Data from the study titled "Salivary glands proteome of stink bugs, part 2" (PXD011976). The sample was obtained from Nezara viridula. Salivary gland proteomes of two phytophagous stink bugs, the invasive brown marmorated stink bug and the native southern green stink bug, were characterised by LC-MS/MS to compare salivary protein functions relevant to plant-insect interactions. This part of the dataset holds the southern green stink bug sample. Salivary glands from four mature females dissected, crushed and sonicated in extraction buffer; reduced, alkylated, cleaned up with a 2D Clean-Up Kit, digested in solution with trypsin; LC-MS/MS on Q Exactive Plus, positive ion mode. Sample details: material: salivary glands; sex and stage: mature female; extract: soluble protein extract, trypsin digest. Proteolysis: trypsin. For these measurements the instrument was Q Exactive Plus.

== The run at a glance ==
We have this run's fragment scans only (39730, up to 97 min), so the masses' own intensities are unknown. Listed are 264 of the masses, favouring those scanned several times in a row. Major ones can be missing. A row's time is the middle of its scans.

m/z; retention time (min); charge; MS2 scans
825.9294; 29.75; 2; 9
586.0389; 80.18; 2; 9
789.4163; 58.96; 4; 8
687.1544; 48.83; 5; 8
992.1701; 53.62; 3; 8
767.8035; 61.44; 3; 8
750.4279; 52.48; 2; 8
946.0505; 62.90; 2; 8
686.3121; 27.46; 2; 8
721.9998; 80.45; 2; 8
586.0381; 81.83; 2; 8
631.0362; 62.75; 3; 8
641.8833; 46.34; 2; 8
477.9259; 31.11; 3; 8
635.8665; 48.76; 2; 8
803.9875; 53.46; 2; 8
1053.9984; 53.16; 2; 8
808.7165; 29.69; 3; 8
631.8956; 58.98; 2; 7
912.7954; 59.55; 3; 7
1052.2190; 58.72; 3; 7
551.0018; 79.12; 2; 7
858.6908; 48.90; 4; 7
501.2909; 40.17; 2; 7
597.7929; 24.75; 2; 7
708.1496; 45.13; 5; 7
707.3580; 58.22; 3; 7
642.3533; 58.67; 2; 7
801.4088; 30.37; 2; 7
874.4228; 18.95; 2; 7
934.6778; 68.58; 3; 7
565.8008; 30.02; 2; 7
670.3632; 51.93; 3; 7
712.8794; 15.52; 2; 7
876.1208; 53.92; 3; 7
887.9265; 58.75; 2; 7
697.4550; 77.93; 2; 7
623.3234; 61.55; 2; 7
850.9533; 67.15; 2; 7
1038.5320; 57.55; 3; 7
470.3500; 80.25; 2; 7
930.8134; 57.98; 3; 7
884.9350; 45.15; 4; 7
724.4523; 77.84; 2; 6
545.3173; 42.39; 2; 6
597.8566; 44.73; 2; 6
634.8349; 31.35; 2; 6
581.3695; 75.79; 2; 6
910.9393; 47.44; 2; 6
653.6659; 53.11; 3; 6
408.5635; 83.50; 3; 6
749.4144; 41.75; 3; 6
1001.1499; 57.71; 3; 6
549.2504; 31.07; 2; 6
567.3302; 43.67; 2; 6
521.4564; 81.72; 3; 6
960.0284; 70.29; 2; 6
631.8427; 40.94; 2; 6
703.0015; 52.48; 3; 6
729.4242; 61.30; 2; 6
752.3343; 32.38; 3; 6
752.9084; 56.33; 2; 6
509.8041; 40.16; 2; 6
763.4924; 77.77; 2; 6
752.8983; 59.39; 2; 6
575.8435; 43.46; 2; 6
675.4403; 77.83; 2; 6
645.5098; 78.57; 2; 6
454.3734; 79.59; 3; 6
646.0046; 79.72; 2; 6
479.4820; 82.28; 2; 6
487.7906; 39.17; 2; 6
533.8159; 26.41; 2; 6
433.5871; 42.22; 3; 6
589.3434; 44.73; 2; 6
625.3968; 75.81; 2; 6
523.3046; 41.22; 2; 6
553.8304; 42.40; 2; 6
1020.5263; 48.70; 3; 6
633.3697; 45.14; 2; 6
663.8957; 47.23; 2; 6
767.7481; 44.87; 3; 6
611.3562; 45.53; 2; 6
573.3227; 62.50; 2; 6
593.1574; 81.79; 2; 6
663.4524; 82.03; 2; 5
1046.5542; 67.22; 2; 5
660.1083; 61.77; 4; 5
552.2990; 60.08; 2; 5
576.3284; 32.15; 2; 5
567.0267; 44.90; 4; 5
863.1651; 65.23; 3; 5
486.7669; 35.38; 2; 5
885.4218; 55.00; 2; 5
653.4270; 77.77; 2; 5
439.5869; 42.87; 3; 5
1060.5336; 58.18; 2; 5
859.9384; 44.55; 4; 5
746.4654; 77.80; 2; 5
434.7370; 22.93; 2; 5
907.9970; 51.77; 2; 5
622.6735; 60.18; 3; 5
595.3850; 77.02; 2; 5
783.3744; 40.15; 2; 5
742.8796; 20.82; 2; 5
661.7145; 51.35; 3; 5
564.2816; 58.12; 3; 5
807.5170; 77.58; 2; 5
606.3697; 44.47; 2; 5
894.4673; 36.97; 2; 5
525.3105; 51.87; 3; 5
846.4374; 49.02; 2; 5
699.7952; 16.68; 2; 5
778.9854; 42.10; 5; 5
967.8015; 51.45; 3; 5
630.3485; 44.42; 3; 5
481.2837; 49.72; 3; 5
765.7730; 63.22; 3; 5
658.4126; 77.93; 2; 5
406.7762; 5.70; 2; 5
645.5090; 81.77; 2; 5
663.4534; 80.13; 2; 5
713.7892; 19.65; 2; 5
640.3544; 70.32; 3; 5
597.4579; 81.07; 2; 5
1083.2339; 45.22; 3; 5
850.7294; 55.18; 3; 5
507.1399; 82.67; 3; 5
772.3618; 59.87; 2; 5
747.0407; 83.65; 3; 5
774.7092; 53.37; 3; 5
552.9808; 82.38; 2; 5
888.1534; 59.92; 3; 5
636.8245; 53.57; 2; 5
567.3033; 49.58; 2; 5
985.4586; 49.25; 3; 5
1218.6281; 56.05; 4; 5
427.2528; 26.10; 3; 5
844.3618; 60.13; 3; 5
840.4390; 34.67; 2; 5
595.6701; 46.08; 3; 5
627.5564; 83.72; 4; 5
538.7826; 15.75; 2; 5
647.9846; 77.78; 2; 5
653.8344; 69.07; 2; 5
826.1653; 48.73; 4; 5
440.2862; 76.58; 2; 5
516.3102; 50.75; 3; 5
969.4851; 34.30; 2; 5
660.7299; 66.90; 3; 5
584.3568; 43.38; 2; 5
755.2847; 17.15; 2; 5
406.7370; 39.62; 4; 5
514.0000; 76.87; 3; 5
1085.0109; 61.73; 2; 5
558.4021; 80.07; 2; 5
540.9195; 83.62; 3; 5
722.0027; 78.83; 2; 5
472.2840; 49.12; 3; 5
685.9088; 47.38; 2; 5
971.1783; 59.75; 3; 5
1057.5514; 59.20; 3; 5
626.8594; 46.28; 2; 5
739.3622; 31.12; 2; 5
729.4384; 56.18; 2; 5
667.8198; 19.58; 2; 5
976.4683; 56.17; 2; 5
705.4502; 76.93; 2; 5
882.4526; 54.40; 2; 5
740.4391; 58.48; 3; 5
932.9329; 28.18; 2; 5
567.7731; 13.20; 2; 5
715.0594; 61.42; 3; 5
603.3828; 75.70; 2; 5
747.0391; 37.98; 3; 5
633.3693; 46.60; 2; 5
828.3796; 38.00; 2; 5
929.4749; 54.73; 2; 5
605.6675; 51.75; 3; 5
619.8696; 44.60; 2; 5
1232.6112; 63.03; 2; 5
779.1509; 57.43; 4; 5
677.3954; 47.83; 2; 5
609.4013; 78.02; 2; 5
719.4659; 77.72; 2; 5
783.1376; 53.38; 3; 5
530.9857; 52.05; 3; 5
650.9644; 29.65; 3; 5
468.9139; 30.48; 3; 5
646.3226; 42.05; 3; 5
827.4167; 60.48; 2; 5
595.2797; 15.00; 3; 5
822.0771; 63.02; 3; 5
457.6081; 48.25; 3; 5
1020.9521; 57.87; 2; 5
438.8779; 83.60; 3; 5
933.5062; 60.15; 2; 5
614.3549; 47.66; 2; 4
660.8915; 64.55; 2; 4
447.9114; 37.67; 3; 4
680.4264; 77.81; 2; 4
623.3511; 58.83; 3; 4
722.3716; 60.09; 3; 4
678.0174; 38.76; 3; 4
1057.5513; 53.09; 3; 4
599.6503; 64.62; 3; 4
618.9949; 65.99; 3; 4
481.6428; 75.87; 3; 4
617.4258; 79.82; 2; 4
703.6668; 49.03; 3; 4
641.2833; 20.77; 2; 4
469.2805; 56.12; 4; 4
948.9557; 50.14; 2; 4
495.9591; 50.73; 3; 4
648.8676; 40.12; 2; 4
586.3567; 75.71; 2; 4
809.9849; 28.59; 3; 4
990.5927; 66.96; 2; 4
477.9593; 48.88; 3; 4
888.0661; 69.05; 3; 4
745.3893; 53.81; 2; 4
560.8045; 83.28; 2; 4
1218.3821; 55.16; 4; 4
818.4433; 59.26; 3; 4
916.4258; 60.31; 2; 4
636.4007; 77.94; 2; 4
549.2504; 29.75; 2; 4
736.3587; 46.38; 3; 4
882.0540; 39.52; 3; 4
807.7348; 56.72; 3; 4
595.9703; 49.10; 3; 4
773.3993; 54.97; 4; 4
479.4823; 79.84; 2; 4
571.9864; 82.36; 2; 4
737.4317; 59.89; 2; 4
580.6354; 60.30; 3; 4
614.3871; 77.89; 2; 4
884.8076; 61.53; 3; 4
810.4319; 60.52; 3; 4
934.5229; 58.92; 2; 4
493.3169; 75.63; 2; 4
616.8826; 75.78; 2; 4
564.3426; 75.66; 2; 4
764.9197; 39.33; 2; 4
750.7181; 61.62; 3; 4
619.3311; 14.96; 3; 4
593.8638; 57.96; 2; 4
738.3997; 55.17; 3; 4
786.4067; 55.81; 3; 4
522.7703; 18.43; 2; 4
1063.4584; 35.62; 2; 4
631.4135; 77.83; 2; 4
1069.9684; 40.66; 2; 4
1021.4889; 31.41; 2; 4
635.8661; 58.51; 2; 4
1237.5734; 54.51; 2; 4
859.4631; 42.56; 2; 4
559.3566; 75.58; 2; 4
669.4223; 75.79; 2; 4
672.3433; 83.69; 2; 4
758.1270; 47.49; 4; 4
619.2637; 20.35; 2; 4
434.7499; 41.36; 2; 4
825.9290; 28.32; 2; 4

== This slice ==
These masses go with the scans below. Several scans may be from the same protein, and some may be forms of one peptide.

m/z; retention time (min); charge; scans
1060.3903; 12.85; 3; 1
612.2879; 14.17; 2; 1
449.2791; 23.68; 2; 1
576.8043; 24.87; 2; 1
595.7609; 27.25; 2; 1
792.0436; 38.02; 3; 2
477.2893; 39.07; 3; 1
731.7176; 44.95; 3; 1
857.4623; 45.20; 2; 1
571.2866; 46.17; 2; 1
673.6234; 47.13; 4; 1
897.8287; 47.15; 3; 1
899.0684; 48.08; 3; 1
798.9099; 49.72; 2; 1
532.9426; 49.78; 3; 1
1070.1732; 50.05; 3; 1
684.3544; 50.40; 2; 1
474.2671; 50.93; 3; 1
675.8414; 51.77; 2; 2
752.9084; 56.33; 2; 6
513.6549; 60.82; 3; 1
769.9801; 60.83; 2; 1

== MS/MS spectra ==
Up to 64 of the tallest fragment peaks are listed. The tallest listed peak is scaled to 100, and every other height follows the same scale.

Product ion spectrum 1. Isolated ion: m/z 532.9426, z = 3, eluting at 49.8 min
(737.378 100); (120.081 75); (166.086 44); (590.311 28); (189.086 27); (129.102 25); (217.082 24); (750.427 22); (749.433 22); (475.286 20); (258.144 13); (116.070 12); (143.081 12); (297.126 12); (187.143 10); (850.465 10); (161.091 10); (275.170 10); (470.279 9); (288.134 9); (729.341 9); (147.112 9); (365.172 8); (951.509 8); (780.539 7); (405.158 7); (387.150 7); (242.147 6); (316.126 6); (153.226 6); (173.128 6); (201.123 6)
Best hit: STSELQTIFDSIQK, confident, 99%
Protein: Cullin-associated NEDD8-dissociated protein 1 (NEZAVI_LOCUS14288, A0A9P0MXR8)
Marked peaks: 147.112 (y1), 275.170 (y2), 475.286 (y4), 590.311 (y5), 737.378 (y6), 850.465 (y7), 951.509 (y8), 189.086 (b2), 405.158 (b4), 129.102 (y1-H2O), 258.144 (y2-NH3), 387.150 (b4-H2O), 729.341 (b7-H2O), 161.091 (a2), 173.128 (internal SI-CO), 201.123 (internal SI), 217.082 (internal SE), 242.147 (internal LQ), 120.081 (F immonium)

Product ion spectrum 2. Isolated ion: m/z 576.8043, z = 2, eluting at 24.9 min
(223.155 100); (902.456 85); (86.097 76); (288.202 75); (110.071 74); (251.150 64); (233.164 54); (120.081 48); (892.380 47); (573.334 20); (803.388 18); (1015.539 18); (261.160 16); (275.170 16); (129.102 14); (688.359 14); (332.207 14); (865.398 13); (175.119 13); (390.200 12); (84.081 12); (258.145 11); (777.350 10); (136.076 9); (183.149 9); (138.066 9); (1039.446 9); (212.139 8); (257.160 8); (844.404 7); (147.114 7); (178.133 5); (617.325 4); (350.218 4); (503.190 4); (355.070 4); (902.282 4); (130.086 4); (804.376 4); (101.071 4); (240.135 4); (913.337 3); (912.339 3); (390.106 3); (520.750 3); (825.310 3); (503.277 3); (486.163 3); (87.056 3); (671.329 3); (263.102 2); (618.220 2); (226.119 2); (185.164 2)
Best hit: HIVDDGLDLR, confident, 99%
Protein: Cullin-associated NEDD8-dissociated protein 1 (NEZAVI_LOCUS14288, A0A9P0MXR8)
Marked peaks: 175.119 (y1), 288.202 (y2), 573.334 (y5), 688.359 (y6), 803.388 (y7), 902.456 (y8), 1015.539 (y9), 251.150 (b2), 350.218 (b3), 865.398 (b8), 671.329 (y6-NH3), 332.207 (b3-H2O), 223.155 (a2), 86.097 (L/I immonium), 110.071 (H immonium)
Probable second peptide in the scan: LFDC[Carbamidomethyl]NLDQK, charge 2, m/z 576.77; its peaks: 147.114 (y1), 261.160 (b2), 275.170 (y2), 390.200 (y3), 503.277 (y4), 617.325 (y5), 777.350 (y6), 892.380 (y7), 1039.446 (y8)

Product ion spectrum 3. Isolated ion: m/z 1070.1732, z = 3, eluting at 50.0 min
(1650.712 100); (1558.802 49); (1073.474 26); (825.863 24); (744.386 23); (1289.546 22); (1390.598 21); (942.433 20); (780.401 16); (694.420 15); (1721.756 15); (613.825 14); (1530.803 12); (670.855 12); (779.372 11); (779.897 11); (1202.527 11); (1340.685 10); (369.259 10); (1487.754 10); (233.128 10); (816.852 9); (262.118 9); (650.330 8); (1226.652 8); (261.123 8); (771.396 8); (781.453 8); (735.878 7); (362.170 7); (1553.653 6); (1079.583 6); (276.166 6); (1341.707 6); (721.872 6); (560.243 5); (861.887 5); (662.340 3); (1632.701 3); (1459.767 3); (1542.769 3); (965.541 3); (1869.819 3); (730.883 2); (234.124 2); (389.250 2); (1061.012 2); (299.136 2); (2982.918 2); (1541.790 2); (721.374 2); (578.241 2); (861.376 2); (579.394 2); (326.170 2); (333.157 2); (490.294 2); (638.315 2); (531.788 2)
Best hit: VLRPLDSPSNFNFAPYTSEMYEC[Carbamidomethyl]TLTR, confident, 99%
Protein: Cullin-associated NEDD8-dissociated protein 1 (NEZAVI_LOCUS14288, A0A9P0MXR8)
Marked peaks: 276.166 (y2), 389.250 (y3), 490.294 (y4), 650.330 (y5), 779.372 (y6), 942.433 (y7), 1073.474 (y8), 1202.527 (y9), 1289.546 (y10), 1390.598 (y11), 1553.653 (y12), 1650.712 (y13), 825.863 (y13^2), 1721.756 (y14), 861.376 (y14^2), 369.259 (b3), 579.394 (b5), 694.420 (b6), 781.453 (b7), 965.541 (b9), 1079.583 (b10), 1226.652 (b11), 613.825 (b11^2), 1340.685 (b12), 670.855 (b12^2), 1487.754 (b13), 744.386 (b13^2), 1558.802 (b14), 779.897 (b14^2), 1632.701 (y13-H2O), 816.852 (y13-H2O^2), 531.788 (b10-NH3^2), 662.340 (b12-NH3^2), 735.878 (b13-NH3^2), 1541.790 (b14-NH3), 771.396 (b14-NH3^2), 1459.767 (a13), 1530.803 (a14), 233.128 (internal PY-CO), 234.124 (internal NF-CO), 261.123 (internal PY), 262.118 (internal NF), 299.136 (internal PSN), 326.170 (internal PLD), 333.157 (internal NFA), 362.170 (internal PYT), 560.243 (internal PSNFN), 578.241 (internal PYTSE), 780.401 (b14^2 isotope)

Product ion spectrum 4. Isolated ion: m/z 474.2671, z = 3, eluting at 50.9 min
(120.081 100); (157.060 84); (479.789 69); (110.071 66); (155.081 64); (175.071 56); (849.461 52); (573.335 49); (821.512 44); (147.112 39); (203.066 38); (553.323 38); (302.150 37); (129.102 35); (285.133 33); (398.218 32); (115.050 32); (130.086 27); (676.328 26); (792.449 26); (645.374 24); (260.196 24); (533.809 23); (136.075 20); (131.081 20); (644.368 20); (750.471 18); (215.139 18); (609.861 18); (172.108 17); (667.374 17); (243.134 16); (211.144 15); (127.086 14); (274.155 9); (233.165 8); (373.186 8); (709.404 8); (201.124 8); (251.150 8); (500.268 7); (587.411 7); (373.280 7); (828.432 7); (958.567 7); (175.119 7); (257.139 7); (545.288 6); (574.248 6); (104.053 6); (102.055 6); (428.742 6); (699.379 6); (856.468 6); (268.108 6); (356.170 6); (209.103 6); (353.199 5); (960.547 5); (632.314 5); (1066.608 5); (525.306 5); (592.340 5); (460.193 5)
Best hit: SDIFHAYITLLK, confident, 99%
Protein: Cullin-associated NEDD8-dissociated protein 1 (NEZAVI_LOCUS14288, A0A9P0MXR8)
Marked peaks: 147.112 (y1), 260.196 (y2), 373.280 (y3), 587.411 (y5), 750.471 (y6), 821.512 (y7), 958.567 (y8), 479.789 (y8^2), 553.323 (y9^2), 609.861 (y10^2), 667.374 (y11^2), 203.066 (b2), 129.102 (y1-H2O), 130.086 (y1-NH3), 175.071 (a2), 209.103 (internal HA), 215.139 (internal IT), 257.139 (internal FH-CO), 285.133 (internal FH), 356.170 (internal FHA), 398.218 (internal IFH), 110.071 (H immonium), 120.081 (F immonium), 136.075 (Y immonium)

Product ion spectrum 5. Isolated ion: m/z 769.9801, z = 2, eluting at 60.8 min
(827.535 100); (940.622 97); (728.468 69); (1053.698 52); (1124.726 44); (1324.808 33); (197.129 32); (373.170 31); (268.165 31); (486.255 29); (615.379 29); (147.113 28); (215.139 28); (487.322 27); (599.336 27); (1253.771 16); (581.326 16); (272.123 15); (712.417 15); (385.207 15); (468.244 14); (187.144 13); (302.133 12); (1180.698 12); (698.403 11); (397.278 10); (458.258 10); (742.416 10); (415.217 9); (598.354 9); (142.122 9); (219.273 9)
Best hit: ITAEALLVLQQLVK, confident, 99%
Protein: Cullin-associated NEDD8-dissociated protein 1 (NEZAVI_LOCUS14288, A0A9P0MXR8)
Marked peaks: 147.113 (y1), 487.322 (y4), 615.379 (y5), 728.468 (y6), 827.535 (y7), 940.622 (y8), 1053.698 (y9), 1124.726 (y10), 1253.771 (y11), 1324.808 (y12), 215.139 (b2), 415.217 (b4), 486.255 (b5), 599.336 (b6), 712.417 (b7), 1180.698 (b11), 598.354 (y5-NH3), 197.129 (b2-H2O), 268.165 (b3-H2O), 468.244 (b5-H2O), 581.326 (b6-H2O), 187.144 (a2), 458.258 (a5), 272.123 (internal AEA), 302.133 (internal TAE), 373.170 (internal TAEA), 385.207 (internal AEAL), 397.278 (internal ALLV)

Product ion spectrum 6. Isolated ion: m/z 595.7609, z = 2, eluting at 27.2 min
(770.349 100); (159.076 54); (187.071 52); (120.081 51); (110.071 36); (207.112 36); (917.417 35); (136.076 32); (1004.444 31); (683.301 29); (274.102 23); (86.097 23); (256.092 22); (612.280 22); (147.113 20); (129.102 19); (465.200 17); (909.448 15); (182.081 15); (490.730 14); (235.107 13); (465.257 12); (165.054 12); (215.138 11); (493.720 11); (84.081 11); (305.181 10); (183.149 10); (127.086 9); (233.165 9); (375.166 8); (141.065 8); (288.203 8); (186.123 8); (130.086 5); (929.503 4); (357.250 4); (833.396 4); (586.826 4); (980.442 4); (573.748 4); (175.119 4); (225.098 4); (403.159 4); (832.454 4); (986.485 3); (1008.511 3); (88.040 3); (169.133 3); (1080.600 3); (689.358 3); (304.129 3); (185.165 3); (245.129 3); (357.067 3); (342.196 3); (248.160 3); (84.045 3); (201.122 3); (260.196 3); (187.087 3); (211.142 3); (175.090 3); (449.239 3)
Best hit: DASFSAFC[Carbamidomethyl]GTK, confident, 99%
Protein: Mitochondrial import receptor subunit TOM22 homolog (NEZAVI_LOCUS13684, A0A9P0MVU6)
Marked peaks: 147.113 (y1), 248.160 (y2), 305.181 (y3), 612.280 (y5), 770.349 (y7), 917.417 (y8), 1004.444 (y9), 187.071 (b2), 274.102 (b3), 129.102 (y1-H2O), 130.086 (y1-NH3), 493.720 (y9-H2O^2), 256.092 (b3-H2O), 403.159 (b4-H2O), 88.040 (a1), 159.076 (a2), 207.112 (internal SF-CO), 235.107 (internal SF), 84.081 (K-NH3 immonium), 120.081 (F immonium)

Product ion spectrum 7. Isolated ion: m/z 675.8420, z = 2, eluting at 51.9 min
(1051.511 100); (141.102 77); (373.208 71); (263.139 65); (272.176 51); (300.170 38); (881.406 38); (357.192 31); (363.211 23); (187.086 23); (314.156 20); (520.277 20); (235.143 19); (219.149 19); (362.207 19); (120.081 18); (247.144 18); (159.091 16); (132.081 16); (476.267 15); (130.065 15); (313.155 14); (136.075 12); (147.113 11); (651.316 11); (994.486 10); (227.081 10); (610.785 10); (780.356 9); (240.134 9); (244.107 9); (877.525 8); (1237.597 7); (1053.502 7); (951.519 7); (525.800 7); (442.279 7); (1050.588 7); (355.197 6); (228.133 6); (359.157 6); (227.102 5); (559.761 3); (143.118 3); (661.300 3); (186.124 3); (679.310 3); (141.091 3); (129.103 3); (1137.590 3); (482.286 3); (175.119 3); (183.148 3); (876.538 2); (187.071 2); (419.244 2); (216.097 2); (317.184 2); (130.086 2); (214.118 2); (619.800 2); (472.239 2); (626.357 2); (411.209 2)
Best hit: LWGLTEMFPEK, confident, 99%
Protein: Mitochondrial import receptor subunit TOM22 homolog (NEZAVI_LOCUS13684, A0A9P0MVU6)
Marked peaks: 147.113 (y1), 373.208 (y3), 520.277 (y4), 651.316 (y5), 780.356 (y6), 881.406 (y7), 994.486 (y8), 1051.511 (y9), 1237.597 (y10), 300.170 (b2), 357.192 (b3), 129.103 (y1-H2O), 130.086 (y1-NH3), 355.197 (y3-H2O), 610.785 (y10-NH3^2), 272.176 (a2), 227.102 (internal PE), 244.107 (internal WG), 120.081 (F immonium), 159.091 (W immonium)

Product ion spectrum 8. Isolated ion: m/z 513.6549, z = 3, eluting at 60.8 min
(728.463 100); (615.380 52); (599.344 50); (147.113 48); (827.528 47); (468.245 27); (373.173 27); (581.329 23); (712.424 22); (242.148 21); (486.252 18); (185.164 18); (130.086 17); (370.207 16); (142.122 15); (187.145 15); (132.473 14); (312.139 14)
Same neutral mass as scan 5, at another charge and at about the same time. Recurring here: that scan's b5, b6, b7, y1, y5, y6 and y7.
Best hit: ITAEALLVLQQLVK, fairly confident, 90%
Protein: Cullin-associated NEDD8-dissociated protein 1 (NEZAVI_LOCUS14288, A0A9P0MXR8)
Marked peaks: 147.113 (y1), 615.380 (y5), 728.463 (y6), 827.528 (y7), 486.252 (b5), 599.344 (b6), 712.424 (b7), 130.086 (y1-NH3), 468.245 (b5-H2O), 581.329 (b6-H2O), 187.145 (a2), 242.148 (internal LQ), 370.207 (internal LQQ), 373.173 (internal TAEA)

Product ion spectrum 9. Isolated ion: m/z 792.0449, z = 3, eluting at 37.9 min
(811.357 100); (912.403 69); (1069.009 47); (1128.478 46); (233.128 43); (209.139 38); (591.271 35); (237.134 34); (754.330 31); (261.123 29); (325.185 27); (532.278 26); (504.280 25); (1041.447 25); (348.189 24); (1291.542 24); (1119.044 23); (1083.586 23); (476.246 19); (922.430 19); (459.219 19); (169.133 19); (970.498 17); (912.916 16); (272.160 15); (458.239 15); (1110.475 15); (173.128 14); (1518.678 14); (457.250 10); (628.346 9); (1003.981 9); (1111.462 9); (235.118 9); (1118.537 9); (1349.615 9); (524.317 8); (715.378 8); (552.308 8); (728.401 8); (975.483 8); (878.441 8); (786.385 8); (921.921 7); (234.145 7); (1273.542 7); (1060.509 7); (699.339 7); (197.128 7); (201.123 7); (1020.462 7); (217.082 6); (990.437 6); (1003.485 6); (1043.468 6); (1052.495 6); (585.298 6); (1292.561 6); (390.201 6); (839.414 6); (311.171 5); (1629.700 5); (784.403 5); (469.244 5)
Best hit: no confident match

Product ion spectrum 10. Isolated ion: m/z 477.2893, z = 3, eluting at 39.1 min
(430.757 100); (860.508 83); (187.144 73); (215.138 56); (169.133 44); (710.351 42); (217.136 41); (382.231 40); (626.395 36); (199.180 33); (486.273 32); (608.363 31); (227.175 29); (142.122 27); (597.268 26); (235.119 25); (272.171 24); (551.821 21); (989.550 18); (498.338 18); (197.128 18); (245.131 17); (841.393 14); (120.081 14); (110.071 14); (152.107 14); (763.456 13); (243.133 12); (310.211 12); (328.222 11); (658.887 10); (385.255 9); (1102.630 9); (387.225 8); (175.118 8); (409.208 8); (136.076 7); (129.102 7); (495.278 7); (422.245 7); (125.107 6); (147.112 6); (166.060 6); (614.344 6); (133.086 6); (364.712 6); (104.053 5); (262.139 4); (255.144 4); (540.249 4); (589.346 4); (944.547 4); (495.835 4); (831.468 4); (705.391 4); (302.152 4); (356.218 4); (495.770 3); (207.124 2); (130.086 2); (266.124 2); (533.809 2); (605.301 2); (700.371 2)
Best hit: LTLLEPHQLLPR, confident, 99%
Protein: Cullin-associated NEDD8-dissociated protein 1 (NEZAVI_LOCUS14288, A0A9P0MXR8)
Marked peaks: 175.118 (y1), 272.171 (y2), 385.255 (y3), 498.338 (y4), 626.395 (y5), 763.456 (y6), 382.231 (y6^2), 860.508 (y7), 430.757 (y7^2), 989.550 (y8), 495.278 (y8^2), 1102.630 (y9), 551.821 (y9^2), 608.363 (y10^2), 658.887 (y11^2), 215.138 (b2), 328.222 (b3), 255.144 (y2-NH3), 422.245 (y7-NH3^2), 486.273 (y8-H2O^2), 197.128 (b2-H2O), 310.211 (b3-H2O), 187.144 (a2), 199.180 (internal LL-CO), 207.124 (internal PH-CO), 227.175 (internal LL), 235.119 (internal PH), 243.133 (internal LE), 266.124 (internal HQ), 356.218 (internal LLE), 589.346 (internal PHQLL), 110.071 (H immonium)
Probable second peptide in the scan: LMIGMFDK, charge 2, m/z 477.74; its peaks: 147.112 (y1), 245.131 (b2), 262.139 (y2), 409.208 (y3), 540.249 (y4), 597.268 (y5), 710.351 (y6), 841.393 (y7)

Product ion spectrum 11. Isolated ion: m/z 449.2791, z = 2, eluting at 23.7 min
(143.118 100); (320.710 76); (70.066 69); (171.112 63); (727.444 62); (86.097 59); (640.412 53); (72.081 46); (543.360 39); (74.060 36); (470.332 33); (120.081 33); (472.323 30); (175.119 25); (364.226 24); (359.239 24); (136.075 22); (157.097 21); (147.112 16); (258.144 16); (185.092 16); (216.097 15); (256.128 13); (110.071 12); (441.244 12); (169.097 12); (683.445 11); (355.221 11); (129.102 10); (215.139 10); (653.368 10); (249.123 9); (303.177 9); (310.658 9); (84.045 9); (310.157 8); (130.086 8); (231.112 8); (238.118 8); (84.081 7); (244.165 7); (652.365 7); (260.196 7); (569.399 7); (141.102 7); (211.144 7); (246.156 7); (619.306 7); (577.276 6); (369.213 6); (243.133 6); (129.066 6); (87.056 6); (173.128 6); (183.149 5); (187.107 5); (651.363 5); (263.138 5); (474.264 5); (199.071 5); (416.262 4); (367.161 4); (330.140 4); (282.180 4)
Best hit: AVSPALIAR, confident, 99%
Protein: Cullin-associated NEDD8-dissociated protein 1 (NEZAVI_LOCUS14288, A0A9P0MXR8)
Marked peaks: 175.119 (y1), 246.156 (y2), 359.239 (y3), 472.323 (y4), 543.360 (y5), 640.412 (y6), 320.710 (y6^2), 727.444 (y7), 364.226 (y7^2), 171.112 (b2), 258.144 (b3), 355.221 (y7-H2O^2), 143.118 (a2), 141.102 (internal PA-CO), 157.097 (internal SP-CO), 169.097 (internal PA), 185.092 (internal SP), 187.107 (internal VS), 238.118 (internal SPA-H2O), 256.128 (internal SPA), 282.180 (internal PAL), 369.213 (internal SPAL), 70.066 (P immonium), 72.081 (V immonium), 86.097 (L/I immonium)

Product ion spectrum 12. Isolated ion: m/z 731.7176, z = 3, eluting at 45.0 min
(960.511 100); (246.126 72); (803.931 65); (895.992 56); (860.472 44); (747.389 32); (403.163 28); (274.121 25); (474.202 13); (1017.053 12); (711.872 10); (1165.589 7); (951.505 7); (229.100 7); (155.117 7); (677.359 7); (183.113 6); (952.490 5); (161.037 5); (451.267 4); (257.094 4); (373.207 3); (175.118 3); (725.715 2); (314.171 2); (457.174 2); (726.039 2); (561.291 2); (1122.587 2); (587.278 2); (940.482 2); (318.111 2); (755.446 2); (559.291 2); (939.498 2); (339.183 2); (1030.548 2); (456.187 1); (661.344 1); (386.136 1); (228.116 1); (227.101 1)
Best hit: C[Carbamidomethyl]LEAIIATRPEYVPELYR, confident, 99%
Protein: Cullin-associated NEDD8-dissociated protein 1 (NEZAVI_LOCUS14288, A0A9P0MXR8)
Marked peaks: 175.118 (y1), 451.267 (y3), 677.359 (y5), 339.183 (y5^2), 939.498 (y7), 1165.589 (y9), 661.344 (y10^2), 711.872 (y11^2), 747.389 (y12^2), 803.931 (y13^2), 860.472 (y14^2), 895.992 (y15^2), 960.511 (y16^2), 1017.053 (y17^2), 274.121 (b2), 403.163 (b3), 474.202 (b4), 587.278 (b5), 951.505 (y16-H2O^2), 456.187 (b4-H2O), 246.126 (a2), 559.291 (a5), 725.715 (precursor-H2O^3), 726.039 (precursor-NH3^3), 227.101 (internal PE), 314.171 (internal LEA)

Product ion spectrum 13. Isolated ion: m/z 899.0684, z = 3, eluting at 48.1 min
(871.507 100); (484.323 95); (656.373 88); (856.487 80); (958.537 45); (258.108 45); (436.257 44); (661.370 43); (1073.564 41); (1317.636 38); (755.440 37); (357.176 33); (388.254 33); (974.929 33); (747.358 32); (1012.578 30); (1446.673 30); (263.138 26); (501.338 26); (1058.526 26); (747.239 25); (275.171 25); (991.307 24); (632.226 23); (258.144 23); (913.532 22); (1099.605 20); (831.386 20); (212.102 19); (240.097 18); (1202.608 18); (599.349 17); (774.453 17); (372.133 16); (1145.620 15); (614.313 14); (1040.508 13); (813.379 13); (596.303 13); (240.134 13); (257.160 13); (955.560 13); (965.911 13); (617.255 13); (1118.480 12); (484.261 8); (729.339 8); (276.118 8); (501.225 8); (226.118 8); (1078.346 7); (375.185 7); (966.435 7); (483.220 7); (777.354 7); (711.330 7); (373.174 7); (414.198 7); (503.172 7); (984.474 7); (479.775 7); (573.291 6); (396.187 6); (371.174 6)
Best hit: SSTVGSLDPNC[Carbamidomethyl]MEDEDSPLC[Carbamidomethyl]LLQK, confident, 99%
Protein: Cullin-associated NEDD8-dissociated protein 1 (NEZAVI_LOCUS14288, A0A9P0MXR8)
Marked peaks: 275.171 (y2), 388.254 (y3), 501.338 (y4), 661.370 (y5), 774.453 (y6), 871.507 (y7), 436.257 (y7^2), 958.537 (y8), 479.775 (y8^2), 1073.564 (y9), 1202.608 (y10), 1317.636 (y11), 1446.673 (y12), 974.929 (y16^2), 276.118 (b3), 375.185 (b4), 747.358 (b8), 1118.480 (b11), 257.160 (y2-H2O), 258.144 (y2-NH3), 965.911 (y16-H2O^2), 258.108 (b3-H2O), 357.176 (b4-H2O), 414.198 (b5-H2O), 501.225 (b6-H2O), 614.313 (b7-H2O), 729.339 (b8-H2O), 212.102 (internal PN), 371.174 (internal PLC[Carbamidomethyl]), 372.133 (internal PNC[Carbamidomethyl]), 373.174 (internal GSLD), 484.261 (internal PLC[Carbamidomethyl]L), 503.172 (internal PNC[Carbamidomethyl]M), 747.239 (internal PNC[Carbamidomethyl]MED)

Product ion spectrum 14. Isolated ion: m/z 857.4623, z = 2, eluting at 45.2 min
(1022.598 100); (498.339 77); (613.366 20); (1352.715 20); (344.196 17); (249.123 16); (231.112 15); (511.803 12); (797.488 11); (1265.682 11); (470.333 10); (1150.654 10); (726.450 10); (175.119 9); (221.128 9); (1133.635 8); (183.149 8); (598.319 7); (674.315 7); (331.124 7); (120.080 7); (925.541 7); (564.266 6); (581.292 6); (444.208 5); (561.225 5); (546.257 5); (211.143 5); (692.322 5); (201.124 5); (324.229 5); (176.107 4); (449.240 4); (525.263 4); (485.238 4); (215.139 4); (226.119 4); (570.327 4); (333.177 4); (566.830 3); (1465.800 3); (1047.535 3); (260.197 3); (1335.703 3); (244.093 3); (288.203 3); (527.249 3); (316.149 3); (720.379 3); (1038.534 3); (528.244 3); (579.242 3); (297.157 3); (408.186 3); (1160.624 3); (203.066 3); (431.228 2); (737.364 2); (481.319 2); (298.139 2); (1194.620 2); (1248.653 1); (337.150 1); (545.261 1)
Best hit: FTISDQPQAIDPLLR, confident, 99%
Protein: Cullin-associated NEDD8-dissociated protein 1 (NEZAVI_LOCUS14288, A0A9P0MXR8)
Marked peaks: 175.119 (y1), 288.203 (y2), 498.339 (y4), 613.366 (y5), 726.450 (y6), 797.488 (y7), 925.541 (y8), 1022.598 (y9), 511.803 (y9^2), 1150.654 (y10), 1265.682 (y11), 1352.715 (y12), 1465.800 (y13), 249.123 (b2), 449.240 (b4), 564.266 (b5), 692.322 (b6), 1133.635 (y10-NH3), 566.830 (y10-H2O^2), 1248.653 (y11-NH3), 231.112 (b2-H2O), 344.196 (b3-H2O), 431.228 (b4-H2O), 546.257 (b5-H2O), 674.315 (b6-H2O), 221.128 (a2), 183.149 (internal PL-CO), 201.124 (internal IS), 203.066 (internal SD), 211.143 (internal PL), 215.139 (internal TI), 226.119 (internal QP), 244.093 (internal DQ), 297.157 (internal PQA), 298.139 (internal ISD-H2O), 316.149 (internal ISD), 324.229 (internal PLL), 331.124 (internal SDQ), 444.208 (internal ISDQ), 525.263 (internal PQAID), 120.080 (F immonium)

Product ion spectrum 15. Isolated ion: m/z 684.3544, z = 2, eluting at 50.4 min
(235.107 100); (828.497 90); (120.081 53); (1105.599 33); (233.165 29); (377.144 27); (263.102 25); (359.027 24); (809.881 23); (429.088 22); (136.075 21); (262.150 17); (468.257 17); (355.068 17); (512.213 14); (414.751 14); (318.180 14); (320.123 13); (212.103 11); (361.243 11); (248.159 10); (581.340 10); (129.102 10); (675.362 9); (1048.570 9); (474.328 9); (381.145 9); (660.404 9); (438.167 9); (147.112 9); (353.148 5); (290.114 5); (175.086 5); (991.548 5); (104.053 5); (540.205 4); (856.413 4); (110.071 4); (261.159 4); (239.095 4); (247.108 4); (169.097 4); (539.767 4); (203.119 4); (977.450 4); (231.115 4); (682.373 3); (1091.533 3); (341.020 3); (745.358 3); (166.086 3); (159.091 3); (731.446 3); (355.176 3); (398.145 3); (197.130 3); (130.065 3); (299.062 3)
Best hit: DFGGYPAWLLTK, confident, 99%
Protein: Beta-galactosidase (NEZAVI_LOCUS11427, A0A9P0HJ39)
Marked peaks: 147.112 (y1), 248.159 (y2), 361.243 (y3), 474.328 (y4), 660.404 (y5), 731.446 (y6), 828.497 (y7), 414.751 (y7^2), 991.548 (y8), 1048.570 (y9), 1105.599 (y10), 263.102 (b2), 320.123 (b3), 377.144 (b4), 540.205 (b5), 129.102 (y1-H2O), 235.107 (a2), 512.213 (a5), 169.097 (internal PA), 355.176 (internal PAW), 468.257 (internal PAWL), 581.340 (internal PAWLL), 120.081 (F immonium), 136.075 (Y immonium), 159.091 (W immonium)

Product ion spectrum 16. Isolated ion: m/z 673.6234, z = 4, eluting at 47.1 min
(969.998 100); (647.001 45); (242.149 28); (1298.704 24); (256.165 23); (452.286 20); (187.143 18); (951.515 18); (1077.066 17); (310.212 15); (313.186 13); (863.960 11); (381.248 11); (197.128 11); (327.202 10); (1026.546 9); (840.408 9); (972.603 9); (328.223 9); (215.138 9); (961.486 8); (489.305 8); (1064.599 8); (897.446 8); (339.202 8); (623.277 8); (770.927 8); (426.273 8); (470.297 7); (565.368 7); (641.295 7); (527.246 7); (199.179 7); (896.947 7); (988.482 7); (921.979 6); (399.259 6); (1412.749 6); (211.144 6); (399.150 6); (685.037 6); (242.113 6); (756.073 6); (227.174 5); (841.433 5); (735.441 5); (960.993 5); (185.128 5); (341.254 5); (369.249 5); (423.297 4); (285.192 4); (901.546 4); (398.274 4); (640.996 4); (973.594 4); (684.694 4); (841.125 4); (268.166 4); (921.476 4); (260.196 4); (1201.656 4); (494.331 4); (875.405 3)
Best hit: AVAALLTIPDADKNPHLSEFVTQIK, confident, 99%
Protein: Cullin-associated NEDD8-dissociated protein 1 (NEZAVI_LOCUS14288, A0A9P0MXR8)
Marked peaks: 260.196 (y2), 489.305 (y4), 735.441 (y6), 951.515 (y8), 1064.599 (y9), 1201.656 (y10), 1298.704 (y11), 1412.749 (y12), 770.927 (y13^2), 863.960 (y15^2), 921.476 (y16^2), 969.998 (y17^2), 647.001 (y17^3), 1026.546 (y18^2), 684.694 (y18^3), 1077.066 (y19^2), 756.073 (y20^3), 841.125 (y23^3), 242.149 (b3), 313.186 (b4), 426.273 (b5), 960.993 (y17-H2O^2), 961.486 (y17-NH3^2), 285.192 (a4), 398.274 (a5), 185.128 (internal AL), 187.143 (internal LT-CO), 197.128 (internal LT-H2O), 199.179 (internal LL-CO), 211.144 (internal IP), 215.138 (internal LT), 227.174 (internal LL), 256.165 (internal AAL), 310.212 (internal LLT-H2O), 328.223 (internal LLT), 369.249 (internal AALL), 399.150 (internal PDAD), 399.259 (internal ALLT), 527.246 (internal PDADK), 921.979 (y16^2 isotope)

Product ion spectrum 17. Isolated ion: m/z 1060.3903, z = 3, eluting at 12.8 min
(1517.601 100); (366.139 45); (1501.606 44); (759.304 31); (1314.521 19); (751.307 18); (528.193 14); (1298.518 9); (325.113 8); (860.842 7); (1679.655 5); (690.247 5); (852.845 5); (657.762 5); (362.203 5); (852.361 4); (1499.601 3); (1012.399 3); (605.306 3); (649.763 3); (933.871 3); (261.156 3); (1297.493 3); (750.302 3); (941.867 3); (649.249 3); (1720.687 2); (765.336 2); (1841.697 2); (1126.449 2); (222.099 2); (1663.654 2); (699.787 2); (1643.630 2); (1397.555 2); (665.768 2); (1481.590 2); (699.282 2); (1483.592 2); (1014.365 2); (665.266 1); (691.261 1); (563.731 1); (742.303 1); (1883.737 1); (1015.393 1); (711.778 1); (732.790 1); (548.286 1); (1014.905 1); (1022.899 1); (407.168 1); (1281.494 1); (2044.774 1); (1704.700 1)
Best hit: no confident match

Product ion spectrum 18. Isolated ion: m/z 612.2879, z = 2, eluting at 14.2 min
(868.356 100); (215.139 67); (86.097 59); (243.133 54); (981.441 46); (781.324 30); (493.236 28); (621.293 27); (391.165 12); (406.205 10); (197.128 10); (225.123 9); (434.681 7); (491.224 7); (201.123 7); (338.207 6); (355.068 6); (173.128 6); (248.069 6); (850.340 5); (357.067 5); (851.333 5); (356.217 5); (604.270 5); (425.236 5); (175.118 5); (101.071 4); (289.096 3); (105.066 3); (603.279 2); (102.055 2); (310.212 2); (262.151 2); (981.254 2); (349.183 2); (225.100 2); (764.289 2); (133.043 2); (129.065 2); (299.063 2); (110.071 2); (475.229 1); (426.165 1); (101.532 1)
Best hit: EIISC[Carbamidomethyl]QSGSSR, confident, 99%
Protein: Cullin-associated NEDD8-dissociated protein 1 (NEZAVI_LOCUS14288, A0A9P0MXR8)
Marked peaks: 175.118 (y1), 262.151 (y2), 349.183 (y3), 406.205 (y4), 493.236 (y5), 621.293 (y6), 781.324 (y7), 391.165 (y7^2), 868.356 (y8), 434.681 (y8^2), 981.441 (y9), 491.224 (y9^2), 243.133 (b2), 356.217 (b3), 603.279 (b5), 475.229 (y5-H2O), 604.270 (y6-NH3), 850.340 (y8-H2O), 851.333 (y8-NH3), 426.165 (y8-NH3^2), 225.123 (b2-H2O), 338.207 (b3-H2O), 425.236 (b4-H2O), 102.055 (a1), 215.139 (a2), 173.128 (internal IS-CO), 201.123 (internal IS), 248.069 (internal SC[Carbamidomethyl]), 289.096 (internal C[Carbamidomethyl]Q), 86.097 (L/I immonium), 101.071 (Q immonium), 133.043 (C(cam) immonium)

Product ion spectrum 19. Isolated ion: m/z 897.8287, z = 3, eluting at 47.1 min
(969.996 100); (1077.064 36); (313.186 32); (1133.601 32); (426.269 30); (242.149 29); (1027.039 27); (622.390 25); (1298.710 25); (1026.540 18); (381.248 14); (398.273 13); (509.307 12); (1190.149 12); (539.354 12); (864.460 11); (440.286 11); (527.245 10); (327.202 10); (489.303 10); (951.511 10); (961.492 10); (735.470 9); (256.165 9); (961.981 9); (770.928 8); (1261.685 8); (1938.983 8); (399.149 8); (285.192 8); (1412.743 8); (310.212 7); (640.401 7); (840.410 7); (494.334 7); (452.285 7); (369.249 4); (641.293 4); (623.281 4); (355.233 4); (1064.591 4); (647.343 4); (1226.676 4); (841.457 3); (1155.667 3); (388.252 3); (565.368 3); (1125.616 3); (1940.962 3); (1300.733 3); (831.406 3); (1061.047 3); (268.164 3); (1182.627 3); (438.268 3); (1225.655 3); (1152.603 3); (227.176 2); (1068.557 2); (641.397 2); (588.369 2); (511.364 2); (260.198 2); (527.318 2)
The same neutral mass as scan 16, at another charge and at about the same time. Recurring here: that scan's y8, y9, y11, y12, y13^2, y17^2, y18^2 and y19^2.
Best hit: AVAALLTIPDADKNPHLSEFVTQIK, confident, 99%
Protein: Cullin-associated NEDD8-dissociated protein 1 (NEZAVI_LOCUS14288, A0A9P0MXR8)
Marked peaks: 260.198 (y2), 388.252 (y3), 489.303 (y4), 588.369 (y5), 951.511 (y8), 1064.591 (y9), 1298.710 (y11), 1412.743 (y12), 770.928 (y13^2), 1938.983 (y17), 969.996 (y17^2), 1026.540 (y18^2), 1077.064 (y19^2), 1133.601 (y20^2), 1190.149 (y21^2), 1225.655 (y22^2), 242.149 (b3), 313.186 (b4), 426.269 (b5), 539.354 (b6), 640.401 (b7), 1152.603 (b22^2), 961.492 (y17-NH3^2), 1068.557 (y19-NH3^2), 622.390 (b7-H2O), 735.470 (b8-H2O), 285.192 (a4), 398.273 (a5), 227.176 (internal LL), 256.165 (internal AAL), 355.233 (internal VAAL), 369.249 (internal AALL), 399.149 (internal PDAD), 527.245 (internal PDADK), 1027.039 (y18^2 isotope)

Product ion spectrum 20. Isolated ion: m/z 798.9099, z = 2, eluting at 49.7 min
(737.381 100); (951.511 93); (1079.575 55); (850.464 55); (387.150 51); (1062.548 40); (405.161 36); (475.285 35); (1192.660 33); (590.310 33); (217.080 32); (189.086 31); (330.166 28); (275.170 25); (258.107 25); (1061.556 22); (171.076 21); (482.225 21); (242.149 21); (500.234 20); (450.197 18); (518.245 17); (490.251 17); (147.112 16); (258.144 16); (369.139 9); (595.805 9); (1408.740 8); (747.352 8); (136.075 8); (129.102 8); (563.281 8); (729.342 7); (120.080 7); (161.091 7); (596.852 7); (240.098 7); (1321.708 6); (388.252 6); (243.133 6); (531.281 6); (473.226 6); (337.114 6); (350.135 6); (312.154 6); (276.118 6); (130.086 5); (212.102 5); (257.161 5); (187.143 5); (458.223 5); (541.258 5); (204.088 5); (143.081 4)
Same neutral mass as scan 1, at another charge and at about the same time. The peaks in common include that scan's b4, y1, y2, y4, y5, y6, y7 and y8.
Best hit: STSELQTIFDSIQK, confident, 99%
Protein: Cullin-associated NEDD8-dissociated protein 1 (NEZAVI_LOCUS14288, A0A9P0MXR8)
Marked peaks: 147.112 (y1), 275.170 (y2), 388.252 (y3), 475.285 (y4), 590.310 (y5), 737.381 (y6), 850.464 (y7), 951.511 (y8), 1079.575 (y9), 1192.660 (y10), 1321.708 (y11), 1408.740 (y12), 189.086 (b2), 276.118 (b3), 405.161 (b4), 518.245 (b5), 747.352 (b7), 129.102 (y1-H2O), 130.086 (y1-NH3), 257.161 (y2-H2O), 258.144 (y2-NH3), 1061.556 (y9-H2O), 1062.548 (y9-NH3), 531.281 (y9-H2O^2), 171.076 (b2-H2O), 258.107 (b3-H2O), 387.150 (b4-H2O), 500.234 (b5-H2O), 729.342 (b7-H2O), 161.091 (a2), 490.251 (a5), 217.080 (internal SE), 242.149 (internal LQ), 243.133 (internal EL), 312.154 (internal SEL-H2O), 330.166 (internal SEL), 350.135 (internal FDS), 458.223 (internal SELQ), 120.080 (F immonium)

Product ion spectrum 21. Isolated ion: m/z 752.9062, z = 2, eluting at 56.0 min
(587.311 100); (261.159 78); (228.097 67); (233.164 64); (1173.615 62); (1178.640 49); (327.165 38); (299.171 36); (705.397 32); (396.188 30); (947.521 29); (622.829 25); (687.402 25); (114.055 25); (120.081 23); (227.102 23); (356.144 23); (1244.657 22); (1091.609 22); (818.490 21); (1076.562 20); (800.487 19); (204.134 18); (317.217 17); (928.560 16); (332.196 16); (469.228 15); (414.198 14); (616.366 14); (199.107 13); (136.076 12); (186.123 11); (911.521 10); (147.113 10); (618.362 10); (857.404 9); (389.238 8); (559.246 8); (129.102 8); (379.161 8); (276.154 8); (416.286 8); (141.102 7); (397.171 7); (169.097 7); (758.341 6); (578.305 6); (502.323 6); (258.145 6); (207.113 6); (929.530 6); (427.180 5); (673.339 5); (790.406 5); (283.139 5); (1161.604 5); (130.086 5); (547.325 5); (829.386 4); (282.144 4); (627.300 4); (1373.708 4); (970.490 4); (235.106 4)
Best hit: [Acetyl]-ANVSYQIANLLEK, confident, 99%
Protein: Cullin-associated NEDD8-dissociated protein 1 (NEZAVI_LOCUS14288, A0A9P0MXR8)
Marked peaks: 147.113 (y1), 276.154 (y2), 389.238 (y3), 502.323 (y4), 616.366 (y5), 687.402 (y6), 800.487 (y7), 1091.609 (y9), 1178.640 (y10), 114.055 (b1), 228.097 (b2), 327.165 (b3), 414.198 (b4), 129.102 (y1-H2O), 130.086 (y1-NH3), 258.145 (y2-H2O), 911.521 (y8-NH3), 1161.604 (y10-NH3), 396.188 (b4-H2O), 397.171 (b4-NH3), 559.246 (b5-H2O), 299.171 (a3), 379.161 (internal SYQ), 136.076 (Y immonium)
Probable second peptide in the scan: LFAPEEISAMVLGK, charge 2, m/z 752.91; its peaks: 204.134 (y2), 261.159 (b2), 317.217 (y3), 332.196 (b3), 416.286 (y4), 547.325 (y5), 618.362 (y6), 705.397 (y7), 947.521 (y9), 1076.562 (y10), 1173.615 (y11), 1244.657 (y12)

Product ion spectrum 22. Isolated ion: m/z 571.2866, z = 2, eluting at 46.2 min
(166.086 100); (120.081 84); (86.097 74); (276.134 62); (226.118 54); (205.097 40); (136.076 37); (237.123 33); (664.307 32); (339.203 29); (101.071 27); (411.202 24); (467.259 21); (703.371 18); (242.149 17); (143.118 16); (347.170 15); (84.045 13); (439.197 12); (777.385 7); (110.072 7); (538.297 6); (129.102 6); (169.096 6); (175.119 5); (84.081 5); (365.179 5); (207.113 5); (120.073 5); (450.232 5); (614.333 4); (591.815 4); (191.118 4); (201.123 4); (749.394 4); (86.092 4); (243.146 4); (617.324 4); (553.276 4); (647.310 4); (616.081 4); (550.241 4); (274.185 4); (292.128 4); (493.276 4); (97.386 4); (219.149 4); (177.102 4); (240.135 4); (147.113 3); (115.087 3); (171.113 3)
Best hit: no peptide assigned

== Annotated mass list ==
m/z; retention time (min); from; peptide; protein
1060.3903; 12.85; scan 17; unknown; -
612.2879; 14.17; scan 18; EIISC[Carbamidomethyl]QSGSSR; Cullin-associated NEDD8-dissociated protein 1 (A0A9P0MXR8)
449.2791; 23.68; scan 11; AVSPALIAR; Cullin-associated NEDD8-dissociated protein 1 (A0A9P0MXR8)
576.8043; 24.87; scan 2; HIVDDGLDLR; Cullin-associated NEDD8-dissociated protein 1 (A0A9P0MXR8)
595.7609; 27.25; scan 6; DASFSAFC[Carbamidomethyl]GTK; Mitochondrial import receptor subunit TOM22 homolog (A0A9P0MVU6)
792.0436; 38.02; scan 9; unknown; -
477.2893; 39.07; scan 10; LTLLEPHQLLPR; Cullin-associated NEDD8-dissociated protein 1 (A0A9P0MXR8)
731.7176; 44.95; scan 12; C[Carbamidomethyl]LEAIIATRPEYVPELYR; Cullin-associated NEDD8-dissociated protein 1 (A0A9P0MXR8)
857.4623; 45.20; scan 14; FTISDQPQAIDPLLR; Cullin-associated NEDD8-dissociated protein 1 (A0A9P0MXR8)
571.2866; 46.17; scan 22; unknown; -
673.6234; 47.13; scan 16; AVAALLTIPDADKNPHLSEFVTQIK; Cullin-associated NEDD8-dissociated protein 1 (A0A9P0MXR8)
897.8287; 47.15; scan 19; AVAALLTIPDADKNPHLSEFVTQIK; Cullin-associated NEDD8-dissociated protein 1 (A0A9P0MXR8)
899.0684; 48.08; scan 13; SSTVGSLDPNC[Carbamidomethyl]MEDEDSPLC[Carbamidomethyl]LLQK; Cullin-associated NEDD8-dissociated protein 1 (A0A9P0MXR8)
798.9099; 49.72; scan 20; STSELQTIFDSIQK; Cullin-associated NEDD8-dissociated protein 1 (A0A9P0MXR8)
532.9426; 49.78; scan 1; STSELQTIFDSIQK; Cullin-associated NEDD8-dissociated protein 1 (A0A9P0MXR8)
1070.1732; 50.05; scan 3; VLRPLDSPSNFNFAPYTSEMYEC[Carbamidomethyl]TLTR; Cullin-associated NEDD8-dissociated protein 1 (A0A9P0MXR8)
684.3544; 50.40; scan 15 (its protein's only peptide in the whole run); DFGGYPAWLLTK; Beta-galactosidase (A0A9P0HJ39) (rests on one peptide)
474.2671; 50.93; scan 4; SDIFHAYITLLK; Cullin-associated NEDD8-dissociated protein 1 (A0A9P0MXR8)
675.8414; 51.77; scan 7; LWGLTEMFPEK; Mitochondrial import receptor subunit TOM22 homolog (A0A9P0MVU6)
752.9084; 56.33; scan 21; [Acetyl]-ANVSYQIANLLEK; Cullin-associated NEDD8-dissociated protein 1 (A0A9P0MXR8)
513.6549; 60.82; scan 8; ITAEALLVLQQLVK; Cullin-associated NEDD8-dissociated protein 1 (A0A9P0MXR8)
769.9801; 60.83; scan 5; ITAEALLVLQQLVK; Cullin-associated NEDD8-dissociated protein 1 (A0A9P0MXR8)

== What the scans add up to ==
- Scans 1, 2, 3, 4, 5, 8, 10, 11, 12, 13, 14, 16, 18, 19, 20 and 21: 13 peptides of Cullin-associated NEDD8-dissociated protein 1 (NEZAVI_LOCUS14288, A0A9P0MXR8). These scans cover residues 2-14, 352-378, 388-399, 403-426, 531-571, 910-920, 958-969, 991-1005, 1073-1082 and 1179-1217 of its 1232 residues.
- Scans 6 and 7: 2 peptides of Mitochondrial import receptor subunit TOM22 homolog (NEZAVI_LOCUS13684, A0A9P0MVU6). These scans cover residues 45-55 and 58-68 of its 132 residues.